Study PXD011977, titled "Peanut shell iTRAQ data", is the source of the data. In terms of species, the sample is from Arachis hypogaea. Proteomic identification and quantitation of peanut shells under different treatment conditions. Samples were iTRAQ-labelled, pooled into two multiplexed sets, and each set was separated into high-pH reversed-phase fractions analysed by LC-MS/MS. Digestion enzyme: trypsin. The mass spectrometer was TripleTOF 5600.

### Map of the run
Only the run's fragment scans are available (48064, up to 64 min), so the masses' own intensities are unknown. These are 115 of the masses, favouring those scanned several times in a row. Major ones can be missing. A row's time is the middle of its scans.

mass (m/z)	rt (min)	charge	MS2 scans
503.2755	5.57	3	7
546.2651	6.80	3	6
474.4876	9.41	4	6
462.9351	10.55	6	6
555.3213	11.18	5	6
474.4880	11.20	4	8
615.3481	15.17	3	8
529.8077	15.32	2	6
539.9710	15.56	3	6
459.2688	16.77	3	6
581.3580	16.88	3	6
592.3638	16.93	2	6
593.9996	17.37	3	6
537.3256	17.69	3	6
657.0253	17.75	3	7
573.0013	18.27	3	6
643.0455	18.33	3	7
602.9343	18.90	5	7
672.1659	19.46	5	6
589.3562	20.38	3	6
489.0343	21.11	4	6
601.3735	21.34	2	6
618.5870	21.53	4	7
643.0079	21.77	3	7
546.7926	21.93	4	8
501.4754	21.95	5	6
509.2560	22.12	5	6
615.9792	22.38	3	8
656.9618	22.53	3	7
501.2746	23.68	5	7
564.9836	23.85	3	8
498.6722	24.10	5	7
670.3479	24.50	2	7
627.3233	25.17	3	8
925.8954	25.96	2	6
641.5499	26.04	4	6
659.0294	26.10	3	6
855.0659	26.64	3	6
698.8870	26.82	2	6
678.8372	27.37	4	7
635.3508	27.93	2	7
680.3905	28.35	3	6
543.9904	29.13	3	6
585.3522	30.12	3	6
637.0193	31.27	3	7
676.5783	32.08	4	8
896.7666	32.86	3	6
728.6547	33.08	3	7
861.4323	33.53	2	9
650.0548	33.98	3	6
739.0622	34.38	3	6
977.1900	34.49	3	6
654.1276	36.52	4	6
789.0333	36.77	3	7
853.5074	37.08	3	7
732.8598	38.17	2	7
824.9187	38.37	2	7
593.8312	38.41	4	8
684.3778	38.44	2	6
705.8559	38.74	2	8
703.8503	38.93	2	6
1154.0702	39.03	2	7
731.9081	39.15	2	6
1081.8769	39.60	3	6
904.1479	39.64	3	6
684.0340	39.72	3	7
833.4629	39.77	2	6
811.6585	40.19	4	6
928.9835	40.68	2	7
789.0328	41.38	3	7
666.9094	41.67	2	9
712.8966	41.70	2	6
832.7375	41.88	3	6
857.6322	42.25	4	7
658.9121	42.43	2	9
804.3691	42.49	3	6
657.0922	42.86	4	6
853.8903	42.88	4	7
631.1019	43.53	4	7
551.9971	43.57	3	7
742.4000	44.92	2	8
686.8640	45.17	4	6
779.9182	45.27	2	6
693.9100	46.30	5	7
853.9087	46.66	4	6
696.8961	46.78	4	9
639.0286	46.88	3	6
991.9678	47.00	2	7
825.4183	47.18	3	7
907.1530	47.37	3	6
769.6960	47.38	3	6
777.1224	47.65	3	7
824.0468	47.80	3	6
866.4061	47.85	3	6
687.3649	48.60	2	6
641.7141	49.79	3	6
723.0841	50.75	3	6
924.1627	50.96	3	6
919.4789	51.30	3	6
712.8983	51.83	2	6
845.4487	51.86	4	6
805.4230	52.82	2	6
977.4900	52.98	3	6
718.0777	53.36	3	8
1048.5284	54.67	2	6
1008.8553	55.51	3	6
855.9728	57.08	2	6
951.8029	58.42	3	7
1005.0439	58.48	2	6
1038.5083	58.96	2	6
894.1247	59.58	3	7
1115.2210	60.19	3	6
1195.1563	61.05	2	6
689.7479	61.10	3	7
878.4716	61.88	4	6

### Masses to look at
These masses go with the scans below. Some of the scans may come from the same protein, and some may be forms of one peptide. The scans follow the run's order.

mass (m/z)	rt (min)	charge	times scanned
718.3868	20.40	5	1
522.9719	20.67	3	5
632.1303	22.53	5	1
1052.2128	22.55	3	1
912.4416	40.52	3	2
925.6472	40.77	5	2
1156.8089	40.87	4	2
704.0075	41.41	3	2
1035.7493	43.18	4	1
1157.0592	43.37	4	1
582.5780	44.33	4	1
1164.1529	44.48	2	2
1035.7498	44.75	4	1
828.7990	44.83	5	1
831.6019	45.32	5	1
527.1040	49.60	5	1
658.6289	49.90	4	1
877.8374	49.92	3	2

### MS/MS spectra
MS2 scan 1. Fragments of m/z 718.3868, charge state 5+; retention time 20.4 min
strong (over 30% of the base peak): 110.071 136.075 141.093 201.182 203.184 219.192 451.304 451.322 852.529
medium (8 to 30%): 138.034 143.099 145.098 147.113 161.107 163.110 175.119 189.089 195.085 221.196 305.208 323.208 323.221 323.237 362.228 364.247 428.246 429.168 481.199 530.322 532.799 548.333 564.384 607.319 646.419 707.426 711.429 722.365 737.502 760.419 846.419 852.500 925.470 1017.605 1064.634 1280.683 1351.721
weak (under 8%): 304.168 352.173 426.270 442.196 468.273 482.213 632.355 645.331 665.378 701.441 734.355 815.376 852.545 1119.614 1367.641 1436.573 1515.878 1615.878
Putative peptide: [iTRAQ8plex]-K[iTRAQ8plex]DPN[Deamidated]SEAPSSSTYVPRDEIFGHLK[iTRAQ8plex] (toss-up, 40%)
What each peak is: 451.322 y1+, 1515.878 y10+, 737.502 b1+, 852.545 b2+, 1064.634 b4+, 1280.683 b6+, 1351.721 b7+, 110.071 immonium H, 136.075 immonium Y

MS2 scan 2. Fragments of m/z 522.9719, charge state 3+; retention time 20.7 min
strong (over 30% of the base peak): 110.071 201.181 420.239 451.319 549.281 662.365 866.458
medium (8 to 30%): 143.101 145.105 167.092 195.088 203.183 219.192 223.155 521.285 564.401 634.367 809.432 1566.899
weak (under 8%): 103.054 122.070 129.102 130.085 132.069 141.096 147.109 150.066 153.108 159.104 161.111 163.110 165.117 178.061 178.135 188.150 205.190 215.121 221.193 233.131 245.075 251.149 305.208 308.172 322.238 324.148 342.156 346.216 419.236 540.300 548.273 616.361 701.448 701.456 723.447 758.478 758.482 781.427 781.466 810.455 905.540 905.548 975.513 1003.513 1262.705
Putative peptide: [iTRAQ8plex]-DEIFGHLK[iTRAQ8plex] (near certain, 99%)
What each peak is: 451.319 y1+, 564.401 y2+, 701.456 y3+, 758.482 y4+, 905.548 y5+, 420.239 b1+, 549.281 b2+, 662.365 b3+, 809.432 b4+, 866.458 b5+, 1003.513 b6+, 521.285 a2+, 634.367 a3+, 975.513 a6+, 1566.899 p+, 167.092 internal GH-CO, 195.088 internal GH, 223.155 internal HL-CO, 251.149 internal HL, 308.172 internal GHL, 342.156 internal FGH, 110.071 immonium H

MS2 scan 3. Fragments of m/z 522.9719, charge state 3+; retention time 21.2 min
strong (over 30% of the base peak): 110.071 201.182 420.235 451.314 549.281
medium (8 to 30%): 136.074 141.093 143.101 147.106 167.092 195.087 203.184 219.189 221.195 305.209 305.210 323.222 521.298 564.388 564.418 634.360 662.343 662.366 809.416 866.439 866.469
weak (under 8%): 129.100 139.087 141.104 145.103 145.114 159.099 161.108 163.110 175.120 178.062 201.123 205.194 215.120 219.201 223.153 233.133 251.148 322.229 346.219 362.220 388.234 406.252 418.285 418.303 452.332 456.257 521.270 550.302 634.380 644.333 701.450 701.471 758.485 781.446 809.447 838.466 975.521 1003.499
The same precursor as scan 2. Recurring here: that scan's b2+, b3+, b4+, b5+, b6+, y1+, y3+ and y4+.
Putative peptide: [iTRAQ8plex]-DEIFGHLK[iTRAQ8plex] (near certain, 99%)
What each peak is: 451.314 y1+, 701.471 y3+, 758.485 y4+, 420.235 b1+, 549.281 b2+, 662.366 b3+, 809.447 b4+, 866.469 b5+, 1003.499 b6+, 634.380 a3+, 838.466 a5+, 975.521 a6+, 167.092 internal GH-CO, 195.087 internal GH, 110.071 immonium H, 305.210 tag ion

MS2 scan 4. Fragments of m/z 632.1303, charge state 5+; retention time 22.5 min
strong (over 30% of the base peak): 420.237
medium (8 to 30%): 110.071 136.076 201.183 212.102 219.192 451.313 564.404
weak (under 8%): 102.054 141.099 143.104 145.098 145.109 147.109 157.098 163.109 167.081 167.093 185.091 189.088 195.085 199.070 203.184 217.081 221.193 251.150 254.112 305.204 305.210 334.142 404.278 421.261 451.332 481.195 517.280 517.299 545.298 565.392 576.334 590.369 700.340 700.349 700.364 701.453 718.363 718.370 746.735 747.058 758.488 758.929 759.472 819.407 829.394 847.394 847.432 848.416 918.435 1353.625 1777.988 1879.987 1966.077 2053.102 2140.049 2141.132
Putative peptide: [iTRAQ8plex]-DPNSEAPSSSTYVPRDEIFGHLK[iTRAQ8plex] isolated at M+2 (near certain, 99%)
What each peak is: 451.313 y1+, 564.404 y2+, 701.453 y3+, 758.488 y4+, 1777.988 y12+, 1966.077 y14+, 2053.102 y15+, 420.237 b1+, 517.299 b2+, 718.370 b4+, 847.394 b5+, 918.435 b6+, 700.364 b4-H2O+, 829.394 b5-H2O+, 157.098 internal PS-CO, 167.081 internal PS-H2O, 167.093 internal GH-CO, 185.091 internal PS, 189.088 internal ST, 195.085 internal GH, 199.070 internal SE-H2O, 212.102 internal PN, 217.081 internal SE, 251.150 internal HL, 102.054 immonium E, 110.071 immonium H, 136.076 immonium Y, 305.210 tag ion

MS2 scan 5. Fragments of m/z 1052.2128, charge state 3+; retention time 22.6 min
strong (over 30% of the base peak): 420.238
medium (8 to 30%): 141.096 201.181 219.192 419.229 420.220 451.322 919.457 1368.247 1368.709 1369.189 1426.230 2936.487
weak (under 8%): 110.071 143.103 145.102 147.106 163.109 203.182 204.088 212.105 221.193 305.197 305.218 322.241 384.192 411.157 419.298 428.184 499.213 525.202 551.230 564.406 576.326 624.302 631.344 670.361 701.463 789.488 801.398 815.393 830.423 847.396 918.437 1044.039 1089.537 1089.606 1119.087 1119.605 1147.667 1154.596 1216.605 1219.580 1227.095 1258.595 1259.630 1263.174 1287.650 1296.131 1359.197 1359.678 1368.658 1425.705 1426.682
Compared with scan 2, this peptide measures about 1587.72 Da heavier. The peaks in common include that scan's b1+, y1+, y2+ and y3+.
Putative peptide: [iTRAQ8plex]-DPNSEAPSSSTYVPRDEIFGHLK[iTRAQ8plex] (very likely, 90%)
What each peak is: 451.322 y1+, 564.406 y2+, 701.463 y3+, 1147.667 y7+, 1119.087 y17++, 1154.596 y18++, 420.238 b1+, 631.344 b3+, 847.396 b5+, 918.437 b6+, 1296.131 b21++, 1359.197 y22-H2O++, 1359.678 y22-NH3++, 1258.595 b10-H2O+, 499.213 internal PNSEA, 110.071 immonium H

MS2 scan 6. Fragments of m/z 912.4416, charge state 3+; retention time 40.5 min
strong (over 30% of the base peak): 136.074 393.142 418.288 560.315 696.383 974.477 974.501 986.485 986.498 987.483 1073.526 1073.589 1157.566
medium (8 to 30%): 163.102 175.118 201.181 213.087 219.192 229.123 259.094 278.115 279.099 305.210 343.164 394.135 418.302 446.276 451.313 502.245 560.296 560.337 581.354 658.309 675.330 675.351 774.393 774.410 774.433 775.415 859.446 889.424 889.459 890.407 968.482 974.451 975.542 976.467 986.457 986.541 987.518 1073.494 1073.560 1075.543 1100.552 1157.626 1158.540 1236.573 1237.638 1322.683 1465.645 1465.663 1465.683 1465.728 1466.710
Putative peptide: [iTRAQ8plex]-IYDYDVYNDLGNPDVDNSLAR (near certain, 99%)
What each peak is: 175.118 y1+, 446.276 y4+, 560.315 y5+, 675.351 y6+, 774.410 y7+, 889.424 y8+, 986.485 y9+, 1100.552 y10+, 1157.566 y11+, 418.302 b1+, 581.354 b2+, 696.383 b3+, 859.446 b4+, 974.477 b5+, 1073.560 b6+, 1465.683 b9+, 658.309 y6-NH3+, 968.482 y9-H2O+, 343.164 internal NDL, 393.142 internal YND, 136.074 immonium Y, 305.210 tag ion

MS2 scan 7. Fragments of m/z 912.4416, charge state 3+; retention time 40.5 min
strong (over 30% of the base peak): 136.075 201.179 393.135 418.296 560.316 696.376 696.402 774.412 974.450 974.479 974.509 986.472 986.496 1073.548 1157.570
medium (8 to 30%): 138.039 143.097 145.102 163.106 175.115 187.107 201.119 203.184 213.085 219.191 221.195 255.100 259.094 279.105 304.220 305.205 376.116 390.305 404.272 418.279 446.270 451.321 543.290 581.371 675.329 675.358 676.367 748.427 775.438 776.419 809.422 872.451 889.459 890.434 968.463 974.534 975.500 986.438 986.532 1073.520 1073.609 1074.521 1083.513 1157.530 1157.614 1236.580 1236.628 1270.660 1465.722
Same precursor as scan 6 and at about the same time. Shared peaks include scan 6's b3+, b5+, b6+, y4+, y5+, y7+, y9+ and y11+.
Putative peptide: [iTRAQ8plex]-IYDYDVYNDLGNPDVDNSLAR (near certain, 99%)
What each peak is: 446.270 y4+, 560.316 y5+, 675.329 y6+, 774.412 y7+, 986.496 y9+, 1157.570 y11+, 1270.660 y12+, 418.296 b1+, 581.371 b2+, 696.376 b3+, 974.479 b5+, 1073.548 b6+, 1236.628 b7+, 543.290 y5-NH3+, 968.463 y9-H2O+, 1083.513 y10-NH3+, 390.305 a1+, 213.085 internal PD, 136.075 immonium Y

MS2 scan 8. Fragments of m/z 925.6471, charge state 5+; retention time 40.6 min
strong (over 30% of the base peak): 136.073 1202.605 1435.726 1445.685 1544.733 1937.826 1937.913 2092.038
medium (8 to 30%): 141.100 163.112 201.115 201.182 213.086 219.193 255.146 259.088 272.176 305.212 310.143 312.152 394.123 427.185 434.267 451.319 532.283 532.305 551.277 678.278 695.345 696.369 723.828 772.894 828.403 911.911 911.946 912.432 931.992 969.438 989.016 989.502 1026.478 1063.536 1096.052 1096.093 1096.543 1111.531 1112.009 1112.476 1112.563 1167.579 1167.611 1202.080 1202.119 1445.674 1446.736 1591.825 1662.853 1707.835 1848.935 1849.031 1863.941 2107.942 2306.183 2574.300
Putative peptide: [iTRAQ8plex]-EADRIYDYDVYN[Deamidated]DLGNPDVDNSLARPILGGSSEYPYPR (likely, 80%); else [iTRAQ8plex]-EADRIYDYDVYNDLGNPDVDNSLARPILGGSSEYPYPR isolated at M+1 (long shot, 5%)
The 1 Da shift has two readings: isotope or deamidation.
What each peak is (first sequence): 272.176 y2+, 532.283 y4+, 695.345 y5+, 1435.726 y13+, 1591.825 y14+, 1662.853 y15+, 931.992 y17++, 989.016 y18++, 2092.038 y19+, 1096.052 y20++, 2306.183 y21+, 1202.119 y22++, 2574.300 y24+, 1167.579 b7+, 1445.685 b9+, 1544.733 b10+, 772.894 b10++, 1707.835 b11+, 911.911 b12++, 969.438 b13++, 2107.942 b15+, 1111.531 b16++, 255.146 y2-NH3+, 213.086 internal PD, 394.123 internal DYD, 427.185 internal PDVD, 136.073 immonium Y, 305.212 tag ion

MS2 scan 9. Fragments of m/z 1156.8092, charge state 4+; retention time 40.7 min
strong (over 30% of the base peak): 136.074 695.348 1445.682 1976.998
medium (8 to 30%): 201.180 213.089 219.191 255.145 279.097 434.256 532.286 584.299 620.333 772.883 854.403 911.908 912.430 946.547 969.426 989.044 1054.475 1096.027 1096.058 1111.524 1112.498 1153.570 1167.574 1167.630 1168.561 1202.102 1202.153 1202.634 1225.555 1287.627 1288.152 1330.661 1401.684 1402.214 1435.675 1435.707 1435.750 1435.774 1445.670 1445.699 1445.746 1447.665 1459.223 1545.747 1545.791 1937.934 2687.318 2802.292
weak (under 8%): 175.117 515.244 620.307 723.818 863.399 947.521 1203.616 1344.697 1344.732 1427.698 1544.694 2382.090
Putative peptide: [iTRAQ8plex]-EADRIYDYDVYN[Deamidated]DLGNPDVDNSLARPILGGSSEYPYPR (very likely, 85%); else [iTRAQ8plex]-EADRIYDYDVYNDLGNPDVDNSLARPILGGSSEYPYPR isolated at M+1 (long shot, 10%)
The 1 Da shift has two readings: isotope or deamidation.
What each peak is (first sequence): 175.117 y1+, 532.286 y4+, 695.348 y5+, 1112.498 y10+, 1435.707 y13+, 1976.998 y18+, 1096.058 y20++, 1153.570 y21++, 1202.102 y22++, 1287.627 y24++, 2687.318 y25+, 1401.684 y26++, 1459.223 y27++, 434.256 b1+, 620.307 b3+, 1167.574 b7+, 584.299 b7++, 1330.661 b8+, 1445.682 b9+, 772.883 b10++, 854.403 b11++, 911.908 b12++, 969.426 b13++, 1054.475 b15++, 1111.524 b16++, 255.145 y2-NH3+, 1427.698 b9-H2O+, 279.097 internal YD, 136.074 immonium Y

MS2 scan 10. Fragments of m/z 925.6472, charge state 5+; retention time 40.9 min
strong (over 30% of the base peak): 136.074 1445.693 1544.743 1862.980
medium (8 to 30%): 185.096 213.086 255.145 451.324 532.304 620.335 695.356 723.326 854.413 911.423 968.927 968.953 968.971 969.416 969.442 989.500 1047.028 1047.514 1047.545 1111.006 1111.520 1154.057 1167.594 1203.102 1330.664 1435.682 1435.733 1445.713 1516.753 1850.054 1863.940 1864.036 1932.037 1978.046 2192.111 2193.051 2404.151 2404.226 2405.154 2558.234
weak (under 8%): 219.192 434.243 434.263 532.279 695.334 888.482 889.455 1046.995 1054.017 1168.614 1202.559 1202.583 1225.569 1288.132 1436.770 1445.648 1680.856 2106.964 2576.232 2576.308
The same neutral mass as scan 9, in a different charge state and at about the same time. A modification may sit on another residue here, which would move the fragments between the two sites. Shared peaks include that scan's b1+, b7+, b8+, b9+, b11++, y4+, y5+ and y13+.
Putative peptide: [iTRAQ8plex]-EADRIYDYDVYNDLGNPDVDN[Deamidated]SLARPILGGSSEYPYPR (very likely, 95%)
What each peak is: 532.279 y4+, 695.356 y5+, 911.423 y7+, 1225.569 y11+, 1435.733 y13+, 888.482 y16++, 1862.980 y17+, 989.500 y18++, 1047.028 y19++, 2192.111 y20+, 1154.057 y21++, 2404.151 y22+, 1202.583 y22++, 1288.132 y24++, 434.263 b1+, 1167.594 b7+, 1330.664 b8+, 1445.693 b9+, 1544.743 b10+, 854.413 b11++, 968.953 b13++, 2106.964 b15+, 1054.017 b15++, 1111.006 b16++, 255.145 y2-NH3+, 2558.234 y24-NH3+, 1516.753 a10+, 213.086 internal PD, 136.074 immonium Y, 2405.154 y22+ isotope

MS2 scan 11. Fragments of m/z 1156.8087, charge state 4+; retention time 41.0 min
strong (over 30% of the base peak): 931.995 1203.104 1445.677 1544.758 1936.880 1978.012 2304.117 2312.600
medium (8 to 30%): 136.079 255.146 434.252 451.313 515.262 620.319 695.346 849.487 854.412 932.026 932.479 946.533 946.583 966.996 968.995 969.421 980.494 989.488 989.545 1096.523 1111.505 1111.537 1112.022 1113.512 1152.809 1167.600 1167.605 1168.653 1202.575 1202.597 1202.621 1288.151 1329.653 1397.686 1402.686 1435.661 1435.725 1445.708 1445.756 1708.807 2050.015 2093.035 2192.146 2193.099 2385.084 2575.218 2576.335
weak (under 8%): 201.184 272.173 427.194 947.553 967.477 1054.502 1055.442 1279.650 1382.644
The same precursor as scan 9 and at about the same time. A modification may sit on another residue here, which would move the fragments between the two sites. Shared peaks include that scan's b1+, b3+, b7+, b9+, b11++, y5+ and y13+.
Putative peptide: [iTRAQ8plex]-EADRIYDYDVYNDLGNPDVDN[Deamidated]SLARPILGGSSEYPYPR (likely, 80%)
What each peak is: 272.173 y2+, 695.346 y5+, 1435.725 y13+, 931.995 y17++, 1978.012 y18+, 989.488 y18++, 2093.035 y19+, 1202.597 y22++, 2575.218 y24+, 1288.151 y24++, 434.252 b1+, 620.319 b3+, 1167.600 b7+, 1445.677 b9+, 1544.758 b10+, 854.412 b11++, 1936.880 b13+, 255.146 y2-NH3+, 515.262 y4-NH3+, 980.494 y18-H2O++, 2312.600 p++

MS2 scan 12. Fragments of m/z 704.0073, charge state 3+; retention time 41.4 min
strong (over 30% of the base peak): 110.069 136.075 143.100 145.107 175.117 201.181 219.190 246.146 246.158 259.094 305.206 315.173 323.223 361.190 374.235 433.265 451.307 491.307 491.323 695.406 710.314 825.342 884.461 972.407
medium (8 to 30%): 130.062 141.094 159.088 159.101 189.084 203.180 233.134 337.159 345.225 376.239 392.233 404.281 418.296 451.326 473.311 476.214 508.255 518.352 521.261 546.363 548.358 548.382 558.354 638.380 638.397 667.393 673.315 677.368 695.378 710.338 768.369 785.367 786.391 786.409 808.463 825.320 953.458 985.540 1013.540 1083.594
Putative peptide: [iTRAQ8plex]-SVFGLNSEFDSFDDAR (near certain, 99%)
What each peak is: 175.117 y1+, 246.158 y2+, 361.190 y3+, 476.214 y4+, 710.314 y6+, 825.342 y7+, 972.407 y8+, 491.307 b2+, 638.380 b3+, 695.406 b4+, 473.311 b2-H2O+

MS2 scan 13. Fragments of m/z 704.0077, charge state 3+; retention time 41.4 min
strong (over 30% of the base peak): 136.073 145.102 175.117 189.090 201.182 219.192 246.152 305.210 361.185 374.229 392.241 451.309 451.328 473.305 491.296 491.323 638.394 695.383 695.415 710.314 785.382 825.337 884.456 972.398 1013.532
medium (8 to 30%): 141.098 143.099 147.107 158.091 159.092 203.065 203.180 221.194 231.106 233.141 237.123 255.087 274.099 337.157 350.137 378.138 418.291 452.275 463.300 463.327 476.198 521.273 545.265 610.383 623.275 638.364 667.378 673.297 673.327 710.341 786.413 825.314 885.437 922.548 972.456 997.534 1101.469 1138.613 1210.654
The same precursor as scan 12 and at about the same time. Recurring here: scan 12's b3+, b4+, y1+, y2+, y3+, y6+, y7+ and y8+.
Putative peptide: [iTRAQ8plex]-SVFGLNSEFDSFDDAR (near certain, 99%)
What each peak is: 175.117 y1+, 246.152 y2+, 361.185 y3+, 623.275 y5+, 710.314 y6+, 825.337 y7+, 972.398 y8+, 1101.469 y9+, 392.241 b1+, 491.323 b2+, 638.394 b3+, 695.415 b4+, 922.548 b6+, 1138.613 b8+, 158.091 y1-NH3+, 473.305 b2-H2O+, 463.327 a2+, 610.383 a3+, 350.137 internal FDS

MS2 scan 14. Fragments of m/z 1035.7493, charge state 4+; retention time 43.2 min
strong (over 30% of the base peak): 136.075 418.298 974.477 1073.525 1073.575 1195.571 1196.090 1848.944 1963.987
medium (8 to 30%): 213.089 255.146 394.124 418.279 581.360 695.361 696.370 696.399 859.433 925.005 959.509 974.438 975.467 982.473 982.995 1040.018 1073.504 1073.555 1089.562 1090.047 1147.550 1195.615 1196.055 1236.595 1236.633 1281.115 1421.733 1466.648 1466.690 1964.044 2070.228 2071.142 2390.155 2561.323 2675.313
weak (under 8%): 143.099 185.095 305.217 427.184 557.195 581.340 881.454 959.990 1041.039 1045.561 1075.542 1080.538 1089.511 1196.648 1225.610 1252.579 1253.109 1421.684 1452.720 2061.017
Putative peptide: [iTRAQ8plex]-IYDYDVYNDLGNPDVDN[Deamidated]SLARPVLGGSSEYPYPR isolated at M+1 (toss-up, 45%); else [iTRAQ8plex]-IYDYDVYN[Deamidated]DLGNPDVDN[Deamidated]SLARPVLGGSSEYPYPR (long shot, 35%); else [iTRAQ8plex]-IYDYDVYNDLGN[Deamidated]PDVDN[Deamidated]SLARPVLGGSSEYPYPR (long shot, 10%)
What each peak is (first sequence): 695.361 y5+, 1421.684 y13+, 881.454 y16++, 1848.944 y17+, 1963.987 y18+, 1040.018 y19++, 1089.562 y20++, 2390.155 y22+, 1195.571 y22++, 1281.115 y24++, 418.298 b1+, 581.360 b2+, 696.399 b3+, 974.477 b5+, 1073.555 b6+, 1236.595 b7+, 2061.017 b15+, 255.146 y2-NH3+, 1080.538 y20-H2O++, 213.089 internal PD, 394.124 internal DYD, 427.184 internal PDVD, 136.075 immonium Y, 696.370 y5+ isotope

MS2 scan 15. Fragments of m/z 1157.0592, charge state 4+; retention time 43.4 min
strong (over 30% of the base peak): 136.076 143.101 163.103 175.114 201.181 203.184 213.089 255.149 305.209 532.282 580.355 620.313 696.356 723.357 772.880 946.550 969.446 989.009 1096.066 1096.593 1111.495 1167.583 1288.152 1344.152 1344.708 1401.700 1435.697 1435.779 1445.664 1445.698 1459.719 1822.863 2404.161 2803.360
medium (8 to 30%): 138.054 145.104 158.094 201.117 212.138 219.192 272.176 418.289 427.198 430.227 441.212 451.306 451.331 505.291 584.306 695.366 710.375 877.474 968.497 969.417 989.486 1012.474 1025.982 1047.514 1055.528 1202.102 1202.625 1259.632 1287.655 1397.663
Putative peptide: [iTRAQ8plex]-EADRIYDYDVYN[Deamidated]DLGNPDVDNSLARPILGGSSEYPYPR isolated at M+1 (likely, 80%); else [iTRAQ8plex]-EADRIYDYDVYN[Deamidated]DLGN[Deamidated]PDVDNSLARPILGGSSEYPYPR (long shot, 10%)
What each peak is (first sequence): 272.176 y2+, 532.282 y4+, 1435.697 y13+, 989.009 y18++, 1096.066 y20++, 1202.102 y22++, 1287.655 y24++, 1344.152 y25++, 1401.700 y26++, 1397.663 y37+++, 505.291 b2+, 620.313 b3+, 1167.583 b7+, 584.306 b7++, 1445.698 b9+, 723.357 b9++, 772.880 b10++, 1822.863 b12+, 969.446 b13++, 1025.982 b14++, 1111.495 b16++, 158.094 y1-NH3+, 255.149 y2-NH3+, 213.089 internal PD, 136.076 immonium Y, 1288.152 y24++ isotope

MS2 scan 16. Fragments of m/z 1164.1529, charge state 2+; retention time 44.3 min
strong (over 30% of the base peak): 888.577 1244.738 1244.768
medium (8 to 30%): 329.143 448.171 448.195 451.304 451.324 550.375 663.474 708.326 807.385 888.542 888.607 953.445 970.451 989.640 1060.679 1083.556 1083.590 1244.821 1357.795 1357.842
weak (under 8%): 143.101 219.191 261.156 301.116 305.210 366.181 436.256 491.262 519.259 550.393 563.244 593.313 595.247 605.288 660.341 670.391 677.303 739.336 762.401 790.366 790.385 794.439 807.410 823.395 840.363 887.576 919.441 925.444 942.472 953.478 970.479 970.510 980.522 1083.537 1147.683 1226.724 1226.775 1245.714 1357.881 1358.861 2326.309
Putative peptide: IFFANDVYLPSATPGALVK[iTRAQ8plex] (near certain, 99%)
What each peak is: 451.324 y1+, 550.393 y2+, 663.474 y3+, 888.577 y6+, 989.640 y7+, 1060.679 y8+, 1147.683 y9+, 1244.738 y10+, 1357.842 y11+, 261.156 b2+, 593.313 b5+, 708.326 b6+, 807.410 b7+, 970.479 b8+, 1083.556 b9+, 1226.724 y10-H2O+, 790.385 b7-NH3+, 953.445 b8-NH3+, 942.472 a8+, 301.116 internal AND, 366.181 internal FFA

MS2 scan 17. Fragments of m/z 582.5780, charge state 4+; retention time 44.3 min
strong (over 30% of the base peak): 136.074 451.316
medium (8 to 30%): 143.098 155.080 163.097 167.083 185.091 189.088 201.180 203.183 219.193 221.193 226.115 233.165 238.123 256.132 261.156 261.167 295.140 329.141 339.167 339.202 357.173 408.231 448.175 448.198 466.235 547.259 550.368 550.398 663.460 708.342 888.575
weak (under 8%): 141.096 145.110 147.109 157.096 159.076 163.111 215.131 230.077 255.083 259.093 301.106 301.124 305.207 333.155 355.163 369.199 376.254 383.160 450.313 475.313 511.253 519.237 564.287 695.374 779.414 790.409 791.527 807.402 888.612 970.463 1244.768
The same neutral mass as scan 16, in a different charge state and at about the same time. The peaks in common include scan 16's b2+, b6+, b7+, b8+, y1+, y3+ and y6+.
Putative peptide: IFFANDVYLPSATPGALVK[iTRAQ8plex] (near certain, 99%)
What each peak is: 451.316 y1+, 663.460 y3+, 791.527 y5+, 888.575 y6+, 1244.768 y10+, 261.156 b2+, 408.231 b3+, 708.342 b6+, 807.402 b7+, 970.463 b8+, 233.165 a2+, 333.155 internal FAN, 339.202 internal PGAL, 357.173 internal PSAT, 511.253 internal PSATPG, 136.074 immonium Y

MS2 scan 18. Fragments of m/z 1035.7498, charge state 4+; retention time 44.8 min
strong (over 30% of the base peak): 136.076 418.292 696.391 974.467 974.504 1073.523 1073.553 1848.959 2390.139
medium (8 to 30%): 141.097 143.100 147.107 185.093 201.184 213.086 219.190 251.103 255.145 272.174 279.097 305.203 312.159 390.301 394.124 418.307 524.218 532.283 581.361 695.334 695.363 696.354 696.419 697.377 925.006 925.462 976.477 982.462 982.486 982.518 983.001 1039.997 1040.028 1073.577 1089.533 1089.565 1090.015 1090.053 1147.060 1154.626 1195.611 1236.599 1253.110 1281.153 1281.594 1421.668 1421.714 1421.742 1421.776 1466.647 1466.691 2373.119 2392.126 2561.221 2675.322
Putative peptide: [iTRAQ8plex]-IYDYDVYNDLGNPDVDN[Deamidated]SLARPVLGGSSEYPYPR isolated at M+1 (toss-up, 45%); else [iTRAQ8plex]-IYDYDVYN[Deamidated]DLGNPDVDN[Deamidated]SLARPVLGGSSEYPYPR (long shot, 25%); else [iTRAQ8plex]-IYDYDVYNDLGN[Deamidated]PDVDN[Deamidated]SLARPVLGGSSEYPYPR (long shot, 20%)
What each peak is (first sequence): 272.174 y2+, 532.283 y4+, 695.363 y5+, 1421.714 y13+, 1848.959 y17+, 982.486 y18++, 1039.997 y19++, 1089.533 y20++, 1147.060 y21++, 2390.139 y22+, 2561.221 y24+, 418.292 b1+, 581.361 b2+, 696.391 b3+, 974.467 b5+, 1073.553 b6+, 1236.599 b7+, 255.145 y2-NH3+, 2373.119 y22-NH3+, 390.301 a1+, 185.093 internal PD-CO, 213.086 internal PD, 251.103 internal YD-CO, 279.097 internal YD, 394.124 internal DYD, 136.076 immonium Y

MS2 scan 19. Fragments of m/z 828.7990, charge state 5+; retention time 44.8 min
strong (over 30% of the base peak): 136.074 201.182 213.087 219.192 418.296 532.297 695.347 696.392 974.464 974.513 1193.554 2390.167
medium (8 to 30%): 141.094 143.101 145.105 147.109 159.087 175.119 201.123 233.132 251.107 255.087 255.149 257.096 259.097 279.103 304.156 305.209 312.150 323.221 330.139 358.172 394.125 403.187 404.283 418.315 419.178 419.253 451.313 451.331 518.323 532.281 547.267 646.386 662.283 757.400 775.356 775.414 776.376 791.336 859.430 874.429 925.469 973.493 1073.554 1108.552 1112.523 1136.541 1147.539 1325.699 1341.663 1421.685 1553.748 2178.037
Putative peptide: [iTRAQ8plex]-IYDYDVYNDLGN[Deamidated]PDVDN[Deamidated]SLARPVLGGSSEYPYPR (long shot, 30%); else [iTRAQ8plex]-IYDYDVYNDLGNPDVDN[Deamidated]SLARPVLGGSSEYPYPR isolated at M+1 (long shot, 20%); else [iTRAQ8plex]-IYDYDVYN[Deamidated]DLGNPDVDNSLARPVLGGSSEYPYPR isolated at M+1 (long shot, 15%); else [iTRAQ8plex]-IYDYDVYN[Deamidated]DLGNPDVDN[Deamidated]SLARPVLGGSSEYPYPR (long shot, 5%)
What each peak is (first sequence): 175.119 y1+, 532.281 y4+, 695.347 y5+, 1112.523 y10+, 1421.685 y13+, 2390.167 y22+, 418.296 b1+, 696.392 b3+, 974.464 b5+, 1073.554 b6+, 255.149 y2-NH3+, 973.493 y18-H2O++, 394.125 internal DYD, 136.074 immonium Y

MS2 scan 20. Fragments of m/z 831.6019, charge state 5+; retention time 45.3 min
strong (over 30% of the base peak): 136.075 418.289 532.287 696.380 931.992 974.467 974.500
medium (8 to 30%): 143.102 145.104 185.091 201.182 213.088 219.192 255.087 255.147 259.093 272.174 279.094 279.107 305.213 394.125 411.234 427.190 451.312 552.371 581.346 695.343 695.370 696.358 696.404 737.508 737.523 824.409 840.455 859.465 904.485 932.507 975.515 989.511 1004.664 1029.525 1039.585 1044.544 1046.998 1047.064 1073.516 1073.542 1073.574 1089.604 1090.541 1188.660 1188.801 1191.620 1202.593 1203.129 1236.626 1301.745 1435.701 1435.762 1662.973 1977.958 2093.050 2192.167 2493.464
Putative peptide: [iTRAQ8plex]-IYDYDVYNDLGNPDVDN[Deamidated]SLARPILGGSSEYPYPR isolated at M+1 (toss-up, 50%); else [iTRAQ8plex]-IYDYDVYNDLGN[Deamidated]PDVDN[Deamidated]SLARPILGGSSEYPYPR (long shot, 25%); else [iTRAQ8plex]-IYDYDVYN[Deamidated]DLGNPDVDN[Deamidated]SLARPILGGSSEYPYPR (long shot, 10%)
What each peak is (first sequence): 272.174 y2+, 532.287 y4+, 695.343 y5+, 824.409 y6+, 1435.701 y13+, 931.992 y17++, 989.511 y18++, 2093.050 y19+, 1046.998 y19++, 1202.593 y22++, 418.289 b1+, 696.380 b3+, 859.465 b4+, 974.467 b5+, 1073.542 b6+, 1236.626 b7+, 255.147 y2-NH3+, 185.091 internal PD-CO, 213.088 internal PD, 394.125 internal DYD, 136.075 immonium Y, 305.213 tag ion

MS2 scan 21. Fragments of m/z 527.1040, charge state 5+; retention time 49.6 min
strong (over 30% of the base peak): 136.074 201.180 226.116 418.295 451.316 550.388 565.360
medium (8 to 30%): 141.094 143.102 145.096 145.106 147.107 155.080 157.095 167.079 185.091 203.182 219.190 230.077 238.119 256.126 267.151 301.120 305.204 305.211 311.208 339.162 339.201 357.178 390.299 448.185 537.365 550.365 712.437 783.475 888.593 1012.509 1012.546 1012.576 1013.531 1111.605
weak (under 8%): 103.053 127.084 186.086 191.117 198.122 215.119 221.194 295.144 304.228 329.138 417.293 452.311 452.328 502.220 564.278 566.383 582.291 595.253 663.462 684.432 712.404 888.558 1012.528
Relative to scan 16, the neutral mass is about 304.19 Da heavier. Shared peaks include scan 16's y1+, y2+, y3+ and y6+. Moved by the same mass: that scan's b2+ to 565.360, b7+ to 1111.605.
Putative peptide: [iTRAQ8plex]-IFFANDVYLPSATPGALVK[iTRAQ8plex] (near certain, 99%)
What each peak is: 451.316 y1+, 550.388 y2+, 663.462 y3+, 888.593 y6+, 418.295 b1+, 565.360 b2+, 712.437 b3+, 783.475 b4+, 1012.546 b6+, 1111.605 b7+, 390.299 a1+, 537.365 a2+, 684.432 a3+, 155.080 internal PG, 157.095 internal PS-CO, 185.091 internal PS, 186.086 internal AN, 226.116 internal PGA, 230.077 internal ND, 267.151 internal FF-CO, 295.144 internal FF, 339.201 internal PGAL, 357.178 internal PSAT, 448.185 internal FAND, 136.074 immonium Y, 305.211 tag ion

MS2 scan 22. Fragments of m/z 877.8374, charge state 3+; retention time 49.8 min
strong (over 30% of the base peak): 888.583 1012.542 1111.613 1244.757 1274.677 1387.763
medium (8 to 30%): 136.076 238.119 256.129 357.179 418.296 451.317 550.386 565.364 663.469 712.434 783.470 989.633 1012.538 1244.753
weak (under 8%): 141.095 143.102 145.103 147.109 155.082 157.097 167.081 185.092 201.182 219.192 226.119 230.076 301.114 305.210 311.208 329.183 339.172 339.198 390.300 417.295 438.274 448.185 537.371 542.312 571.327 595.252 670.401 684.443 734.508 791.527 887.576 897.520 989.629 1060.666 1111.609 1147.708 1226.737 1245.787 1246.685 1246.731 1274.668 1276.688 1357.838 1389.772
Same neutral mass as scan 21, in a different charge state and at about the same time. Recurring here: scan 21's b3+, b4+, b6+, b7+, y1+, y2+, y3+ and y6+.
Putative peptide: [iTRAQ8plex]-IFFANDVYLPSATPGALVK[iTRAQ8plex] (near certain, 99%)
What each peak is: 451.317 y1+, 550.386 y2+, 663.469 y3+, 734.508 y4+, 791.527 y5+, 888.583 y6+, 989.629 y7+, 1060.666 y8+, 1147.708 y9+, 1244.753 y10+, 1357.838 y11+, 418.296 b1+, 565.364 b2+, 712.434 b3+, 783.470 b4+, 897.520 b5+, 1012.542 b6+, 1111.609 b7+, 1274.668 b8+, 1387.763 b9+, 1226.737 y10-H2O+, 390.300 a1+, 537.371 a2+, 684.443 a3+, 1246.685 a8+, 155.082 internal PG, 157.097 internal PS-CO, 167.081 internal PS-H2O, 185.092 internal PS, 226.119 internal PGA, 230.076 internal ND, 238.119 internal PSA-H2O, 256.129 internal PSA, 301.114 internal AND, 357.179 internal PSAT, 438.274 internal PGALV, 448.185 internal FAND, 136.076 immonium Y, 305.210 tag ion

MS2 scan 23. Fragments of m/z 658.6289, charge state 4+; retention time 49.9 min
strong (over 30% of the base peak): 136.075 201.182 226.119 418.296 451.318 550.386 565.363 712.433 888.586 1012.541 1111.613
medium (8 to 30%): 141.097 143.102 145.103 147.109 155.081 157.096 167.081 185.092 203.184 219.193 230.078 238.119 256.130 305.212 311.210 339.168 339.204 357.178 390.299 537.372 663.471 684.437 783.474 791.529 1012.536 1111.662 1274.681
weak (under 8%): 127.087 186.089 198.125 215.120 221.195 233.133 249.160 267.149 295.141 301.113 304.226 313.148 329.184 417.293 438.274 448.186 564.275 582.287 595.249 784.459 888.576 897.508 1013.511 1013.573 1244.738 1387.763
The same neutral mass as scan 21, in a different charge state and at about the same time. Shared peaks include scan 21's b3+, b4+, b6+, b7+, y1+, y2+, y3+ and y6+.
Putative peptide: [iTRAQ8plex]-IFFANDVYLPSATPGALVK[iTRAQ8plex] (near certain, 99%)
What each peak is: 451.318 y1+, 550.386 y2+, 663.471 y3+, 791.529 y5+, 888.586 y6+, 1244.738 y10+, 418.296 b1+, 565.363 b2+, 712.433 b3+, 783.474 b4+, 897.508 b5+, 1012.541 b6+, 1111.613 b7+, 1274.681 b8+, 1387.763 b9+, 390.299 a1+, 537.372 a2+, 684.437 a3+, 127.087 internal PG-CO, 155.081 internal PG, 157.096 internal PS-CO, 167.081 internal PS-H2O, 185.092 internal PS, 186.089 internal AN, 226.119 internal PGA, 230.078 internal ND, 238.119 internal PSA-H2O, 256.130 internal PSA, 301.113 internal AND, 339.204 internal PGAL, 357.178 internal PSAT, 438.274 internal PGALV, 448.186 internal FAND, 136.075 immonium Y, 305.212 tag ion

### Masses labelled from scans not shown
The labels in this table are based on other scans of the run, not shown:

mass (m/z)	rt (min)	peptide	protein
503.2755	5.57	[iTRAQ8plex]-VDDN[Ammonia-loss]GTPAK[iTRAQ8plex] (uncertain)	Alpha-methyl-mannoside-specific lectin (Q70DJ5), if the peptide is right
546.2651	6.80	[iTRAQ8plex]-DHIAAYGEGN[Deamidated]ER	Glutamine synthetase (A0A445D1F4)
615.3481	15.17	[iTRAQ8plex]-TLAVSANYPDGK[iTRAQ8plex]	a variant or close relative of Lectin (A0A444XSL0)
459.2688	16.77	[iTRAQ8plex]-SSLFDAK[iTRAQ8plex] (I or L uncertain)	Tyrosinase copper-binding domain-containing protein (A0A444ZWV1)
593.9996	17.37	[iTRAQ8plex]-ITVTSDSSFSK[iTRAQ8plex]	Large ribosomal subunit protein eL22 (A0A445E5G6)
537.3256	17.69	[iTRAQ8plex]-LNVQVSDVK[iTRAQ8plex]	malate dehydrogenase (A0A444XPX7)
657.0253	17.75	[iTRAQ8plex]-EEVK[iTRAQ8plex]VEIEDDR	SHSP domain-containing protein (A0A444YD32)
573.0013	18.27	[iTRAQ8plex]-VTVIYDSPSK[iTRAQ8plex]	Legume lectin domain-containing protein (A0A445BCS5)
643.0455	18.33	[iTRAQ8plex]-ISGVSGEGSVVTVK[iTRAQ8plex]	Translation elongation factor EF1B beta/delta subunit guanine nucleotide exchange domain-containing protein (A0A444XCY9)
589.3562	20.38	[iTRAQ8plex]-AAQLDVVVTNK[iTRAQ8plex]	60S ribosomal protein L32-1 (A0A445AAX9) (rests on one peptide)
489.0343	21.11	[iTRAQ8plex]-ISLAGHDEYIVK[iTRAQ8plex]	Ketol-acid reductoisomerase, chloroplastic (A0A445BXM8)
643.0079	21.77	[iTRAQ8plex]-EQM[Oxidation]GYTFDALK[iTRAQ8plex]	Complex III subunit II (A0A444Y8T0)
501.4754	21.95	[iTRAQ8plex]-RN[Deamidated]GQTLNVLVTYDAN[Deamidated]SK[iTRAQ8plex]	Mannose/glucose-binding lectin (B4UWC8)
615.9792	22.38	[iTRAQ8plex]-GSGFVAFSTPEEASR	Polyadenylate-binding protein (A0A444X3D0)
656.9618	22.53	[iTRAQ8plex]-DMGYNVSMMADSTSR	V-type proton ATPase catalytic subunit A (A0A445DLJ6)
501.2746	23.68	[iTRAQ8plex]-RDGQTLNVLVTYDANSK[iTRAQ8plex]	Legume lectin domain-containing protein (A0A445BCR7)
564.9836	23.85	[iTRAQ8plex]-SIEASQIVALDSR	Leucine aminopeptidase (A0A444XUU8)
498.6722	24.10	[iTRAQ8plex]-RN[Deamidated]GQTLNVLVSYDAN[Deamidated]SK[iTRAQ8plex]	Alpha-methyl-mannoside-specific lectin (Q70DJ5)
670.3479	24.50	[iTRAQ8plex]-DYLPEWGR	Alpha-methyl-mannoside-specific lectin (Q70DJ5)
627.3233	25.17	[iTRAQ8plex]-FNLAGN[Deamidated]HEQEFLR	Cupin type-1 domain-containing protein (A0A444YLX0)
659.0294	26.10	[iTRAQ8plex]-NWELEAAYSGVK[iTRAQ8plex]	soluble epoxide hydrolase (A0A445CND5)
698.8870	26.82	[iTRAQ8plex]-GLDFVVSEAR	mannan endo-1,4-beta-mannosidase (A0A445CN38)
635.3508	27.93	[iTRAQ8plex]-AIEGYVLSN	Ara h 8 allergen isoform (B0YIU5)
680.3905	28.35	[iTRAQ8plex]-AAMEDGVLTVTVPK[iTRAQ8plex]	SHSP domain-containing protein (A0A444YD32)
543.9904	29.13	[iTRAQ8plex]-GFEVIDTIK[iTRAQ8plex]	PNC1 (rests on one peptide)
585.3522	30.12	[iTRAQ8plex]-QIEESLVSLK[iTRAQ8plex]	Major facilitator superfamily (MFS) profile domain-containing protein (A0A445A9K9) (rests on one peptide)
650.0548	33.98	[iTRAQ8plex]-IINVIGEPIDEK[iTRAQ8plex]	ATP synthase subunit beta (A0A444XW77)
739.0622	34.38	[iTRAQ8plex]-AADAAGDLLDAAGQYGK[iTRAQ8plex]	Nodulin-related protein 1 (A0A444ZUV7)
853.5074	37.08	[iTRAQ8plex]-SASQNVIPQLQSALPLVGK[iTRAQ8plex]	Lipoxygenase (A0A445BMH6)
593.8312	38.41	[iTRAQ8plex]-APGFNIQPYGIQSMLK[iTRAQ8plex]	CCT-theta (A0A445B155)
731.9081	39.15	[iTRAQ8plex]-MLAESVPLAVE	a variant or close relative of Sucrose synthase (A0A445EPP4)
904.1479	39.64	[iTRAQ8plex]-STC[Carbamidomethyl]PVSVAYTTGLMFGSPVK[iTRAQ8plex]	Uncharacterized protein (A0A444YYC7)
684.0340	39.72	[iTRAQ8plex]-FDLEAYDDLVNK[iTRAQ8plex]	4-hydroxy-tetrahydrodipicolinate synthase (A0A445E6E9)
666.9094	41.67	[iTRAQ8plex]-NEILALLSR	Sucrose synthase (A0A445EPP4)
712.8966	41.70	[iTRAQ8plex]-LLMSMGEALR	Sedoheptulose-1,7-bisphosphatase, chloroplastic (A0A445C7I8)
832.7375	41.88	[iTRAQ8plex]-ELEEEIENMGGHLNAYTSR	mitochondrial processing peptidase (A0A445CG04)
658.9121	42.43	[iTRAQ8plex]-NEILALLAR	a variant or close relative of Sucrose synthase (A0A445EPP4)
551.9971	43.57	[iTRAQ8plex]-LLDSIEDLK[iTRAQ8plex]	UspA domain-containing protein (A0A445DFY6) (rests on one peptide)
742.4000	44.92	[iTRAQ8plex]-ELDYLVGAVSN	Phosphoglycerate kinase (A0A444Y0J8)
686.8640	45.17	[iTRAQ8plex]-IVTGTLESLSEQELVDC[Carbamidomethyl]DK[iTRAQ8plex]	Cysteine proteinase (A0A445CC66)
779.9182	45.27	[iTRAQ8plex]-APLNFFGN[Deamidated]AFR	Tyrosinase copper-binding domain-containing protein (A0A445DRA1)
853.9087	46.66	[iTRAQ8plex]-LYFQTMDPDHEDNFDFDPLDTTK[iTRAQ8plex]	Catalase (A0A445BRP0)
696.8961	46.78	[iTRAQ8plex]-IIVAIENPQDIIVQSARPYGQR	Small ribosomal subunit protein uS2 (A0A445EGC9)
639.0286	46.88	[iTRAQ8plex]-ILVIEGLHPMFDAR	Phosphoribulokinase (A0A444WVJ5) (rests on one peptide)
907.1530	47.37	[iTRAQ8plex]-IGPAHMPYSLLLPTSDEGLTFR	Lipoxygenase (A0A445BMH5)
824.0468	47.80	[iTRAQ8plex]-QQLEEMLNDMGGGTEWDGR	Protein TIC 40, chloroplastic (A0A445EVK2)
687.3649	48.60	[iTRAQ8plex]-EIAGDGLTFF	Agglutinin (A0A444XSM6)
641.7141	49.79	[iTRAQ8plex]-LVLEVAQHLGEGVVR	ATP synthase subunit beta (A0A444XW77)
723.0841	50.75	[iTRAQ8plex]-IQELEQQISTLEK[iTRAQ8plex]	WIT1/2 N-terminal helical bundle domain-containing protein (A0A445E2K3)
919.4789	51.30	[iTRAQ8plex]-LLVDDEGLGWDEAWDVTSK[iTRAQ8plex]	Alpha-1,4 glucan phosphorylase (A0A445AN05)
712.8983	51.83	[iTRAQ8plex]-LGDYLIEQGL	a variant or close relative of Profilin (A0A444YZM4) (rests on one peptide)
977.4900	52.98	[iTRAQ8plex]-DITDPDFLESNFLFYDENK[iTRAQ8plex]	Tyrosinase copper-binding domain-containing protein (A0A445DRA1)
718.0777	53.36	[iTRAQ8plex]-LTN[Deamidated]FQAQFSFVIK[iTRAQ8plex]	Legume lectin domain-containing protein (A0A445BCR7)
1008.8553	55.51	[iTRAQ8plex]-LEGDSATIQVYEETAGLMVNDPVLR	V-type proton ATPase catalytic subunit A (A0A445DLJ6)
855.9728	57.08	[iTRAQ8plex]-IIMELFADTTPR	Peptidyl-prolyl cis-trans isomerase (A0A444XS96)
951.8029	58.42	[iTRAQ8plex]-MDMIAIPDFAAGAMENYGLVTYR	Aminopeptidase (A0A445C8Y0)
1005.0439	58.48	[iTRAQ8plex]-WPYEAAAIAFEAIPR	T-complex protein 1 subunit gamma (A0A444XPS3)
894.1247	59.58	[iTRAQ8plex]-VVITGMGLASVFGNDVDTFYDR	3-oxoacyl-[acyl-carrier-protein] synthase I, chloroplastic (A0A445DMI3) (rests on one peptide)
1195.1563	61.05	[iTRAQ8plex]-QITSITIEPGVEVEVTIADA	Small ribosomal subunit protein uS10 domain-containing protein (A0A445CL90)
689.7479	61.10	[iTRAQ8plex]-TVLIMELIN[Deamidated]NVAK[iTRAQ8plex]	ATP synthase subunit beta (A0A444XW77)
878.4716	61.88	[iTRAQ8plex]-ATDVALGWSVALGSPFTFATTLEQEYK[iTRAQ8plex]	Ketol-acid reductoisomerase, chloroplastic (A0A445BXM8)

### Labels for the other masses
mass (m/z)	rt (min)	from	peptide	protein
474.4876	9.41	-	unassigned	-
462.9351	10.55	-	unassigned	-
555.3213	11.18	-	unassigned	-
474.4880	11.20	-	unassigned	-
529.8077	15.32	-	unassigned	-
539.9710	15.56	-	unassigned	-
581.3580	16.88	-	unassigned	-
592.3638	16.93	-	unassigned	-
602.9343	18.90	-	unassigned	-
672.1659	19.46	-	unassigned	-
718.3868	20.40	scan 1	[iTRAQ8plex]-K[iTRAQ8plex]DPN[Deamidated]SEAPSSSTYVPRDEIFGHLK[iTRAQ8plex] (only a guess)	a variant or close relative of Lipoxygenase (A0A445BMH5), if the peptide is right
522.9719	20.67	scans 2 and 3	[iTRAQ8plex]-DEIFGHLK[iTRAQ8plex]	Lipoxygenase (A0A445BMH5)
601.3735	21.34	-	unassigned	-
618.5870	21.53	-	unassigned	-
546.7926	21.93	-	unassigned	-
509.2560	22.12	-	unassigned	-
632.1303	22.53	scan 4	[iTRAQ8plex]-DPNSEAPSSSTYVPRDEIFGHLK[iTRAQ8plex] isolated at M+2	a variant or close relative of Lipoxygenase (A0A445BMH5)
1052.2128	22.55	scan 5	[iTRAQ8plex]-DPNSEAPSSSTYVPRDEIFGHLK[iTRAQ8plex]	a variant or close relative of Lipoxygenase (A0A445BMH5)
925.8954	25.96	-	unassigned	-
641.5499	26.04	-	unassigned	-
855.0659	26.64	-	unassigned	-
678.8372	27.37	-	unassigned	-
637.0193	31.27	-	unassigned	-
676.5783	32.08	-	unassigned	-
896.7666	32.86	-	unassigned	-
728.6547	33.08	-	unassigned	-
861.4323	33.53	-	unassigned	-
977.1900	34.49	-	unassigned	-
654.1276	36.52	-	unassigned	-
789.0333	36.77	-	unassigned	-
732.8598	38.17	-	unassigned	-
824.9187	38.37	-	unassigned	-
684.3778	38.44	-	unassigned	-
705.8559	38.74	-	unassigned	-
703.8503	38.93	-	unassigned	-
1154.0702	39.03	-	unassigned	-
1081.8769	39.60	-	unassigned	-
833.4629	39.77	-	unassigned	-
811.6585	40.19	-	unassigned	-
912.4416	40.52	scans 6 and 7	[iTRAQ8plex]-IYDYDVYNDLGNPDVDNSLAR	Lipoxygenase (A0A445BMH5)
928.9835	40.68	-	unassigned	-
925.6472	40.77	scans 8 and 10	[iTRAQ8plex]-EADRIYDYDVYNDLGNPDVDN[Deamidated]SLARPILGGSSEYPYPR	a variant or close relative of Lipoxygenase (A0A445BMH5)
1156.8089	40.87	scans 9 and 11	[iTRAQ8plex]-EADRIYDYDVYN[Deamidated]DLGNPDVDNSLARPILGGSSEYPYPR	a variant or close relative of Lipoxygenase (A0A445BMH5)
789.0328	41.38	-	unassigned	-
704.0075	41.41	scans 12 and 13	[iTRAQ8plex]-SVFGLNSEFDSFDDAR	Lipoxygenase (A0A445BMH5)
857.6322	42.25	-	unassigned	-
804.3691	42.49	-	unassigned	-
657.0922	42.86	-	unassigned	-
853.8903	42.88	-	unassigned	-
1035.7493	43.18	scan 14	[iTRAQ8plex]-IYDYDVYNDLGNPDVDN[Deamidated]SLARPVLGGSSEYPYPR isolated at M+1 (modification uncertain)	Lipoxygenase (A0A445BMH5)
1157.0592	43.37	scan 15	[iTRAQ8plex]-EADRIYDYDVYN[Deamidated]DLGNPDVDNSLARPILGGSSEYPYPR isolated at M+1 (modification uncertain)	a variant or close relative of Lipoxygenase (A0A445BMH5)
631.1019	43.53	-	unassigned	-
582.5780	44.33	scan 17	IFFANDVYLPSATPGALVK[iTRAQ8plex]	Lipoxygenase (A0A445BMH5)
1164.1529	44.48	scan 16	IFFANDVYLPSATPGALVK[iTRAQ8plex]	Lipoxygenase (A0A445BMH5)
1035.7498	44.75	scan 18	[iTRAQ8plex]-IYDYDVYNDLGNPDVDN[Deamidated]SLARPVLGGSSEYPYPR isolated at M+1 (modification uncertain)	Lipoxygenase (A0A445BMH5)
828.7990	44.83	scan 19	[iTRAQ8plex]-IYDYDVYNDLGN[Deamidated]PDVDN[Deamidated]SLARPVLGGSSEYPYPR (only a guess)	Lipoxygenase (A0A445BMH5), if the peptide is right
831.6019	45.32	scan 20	[iTRAQ8plex]-IYDYDVYNDLGNPDVDN[Deamidated]SLARPILGGSSEYPYPR isolated at M+1 (modification uncertain)	a variant or close relative of Lipoxygenase (A0A445BMH5)
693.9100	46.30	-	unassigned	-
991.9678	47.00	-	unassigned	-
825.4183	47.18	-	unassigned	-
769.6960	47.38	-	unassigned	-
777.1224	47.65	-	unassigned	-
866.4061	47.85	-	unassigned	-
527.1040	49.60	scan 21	[iTRAQ8plex]-IFFANDVYLPSATPGALVK[iTRAQ8plex]	Lipoxygenase (A0A445BMH5)
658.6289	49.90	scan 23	[iTRAQ8plex]-IFFANDVYLPSATPGALVK[iTRAQ8plex]	Lipoxygenase (A0A445BMH5)
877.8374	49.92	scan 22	[iTRAQ8plex]-IFFANDVYLPSATPGALVK[iTRAQ8plex]	Lipoxygenase (A0A445BMH5)
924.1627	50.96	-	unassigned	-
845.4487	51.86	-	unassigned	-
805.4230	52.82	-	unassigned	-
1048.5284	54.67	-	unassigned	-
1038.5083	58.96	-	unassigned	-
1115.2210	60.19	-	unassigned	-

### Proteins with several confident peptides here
- Scans 2, 3, 4, 5, 6, 7, 8, 9, 10, 12, 13, 14, 15, 16, 17, 18, 20, 21, 22 and 23: 8 peptides of Lipoxygenase (Ahy_A09g045487, A0A445BMH5) or of its close relatives. Scans 1, 11 and 19 may belong here too.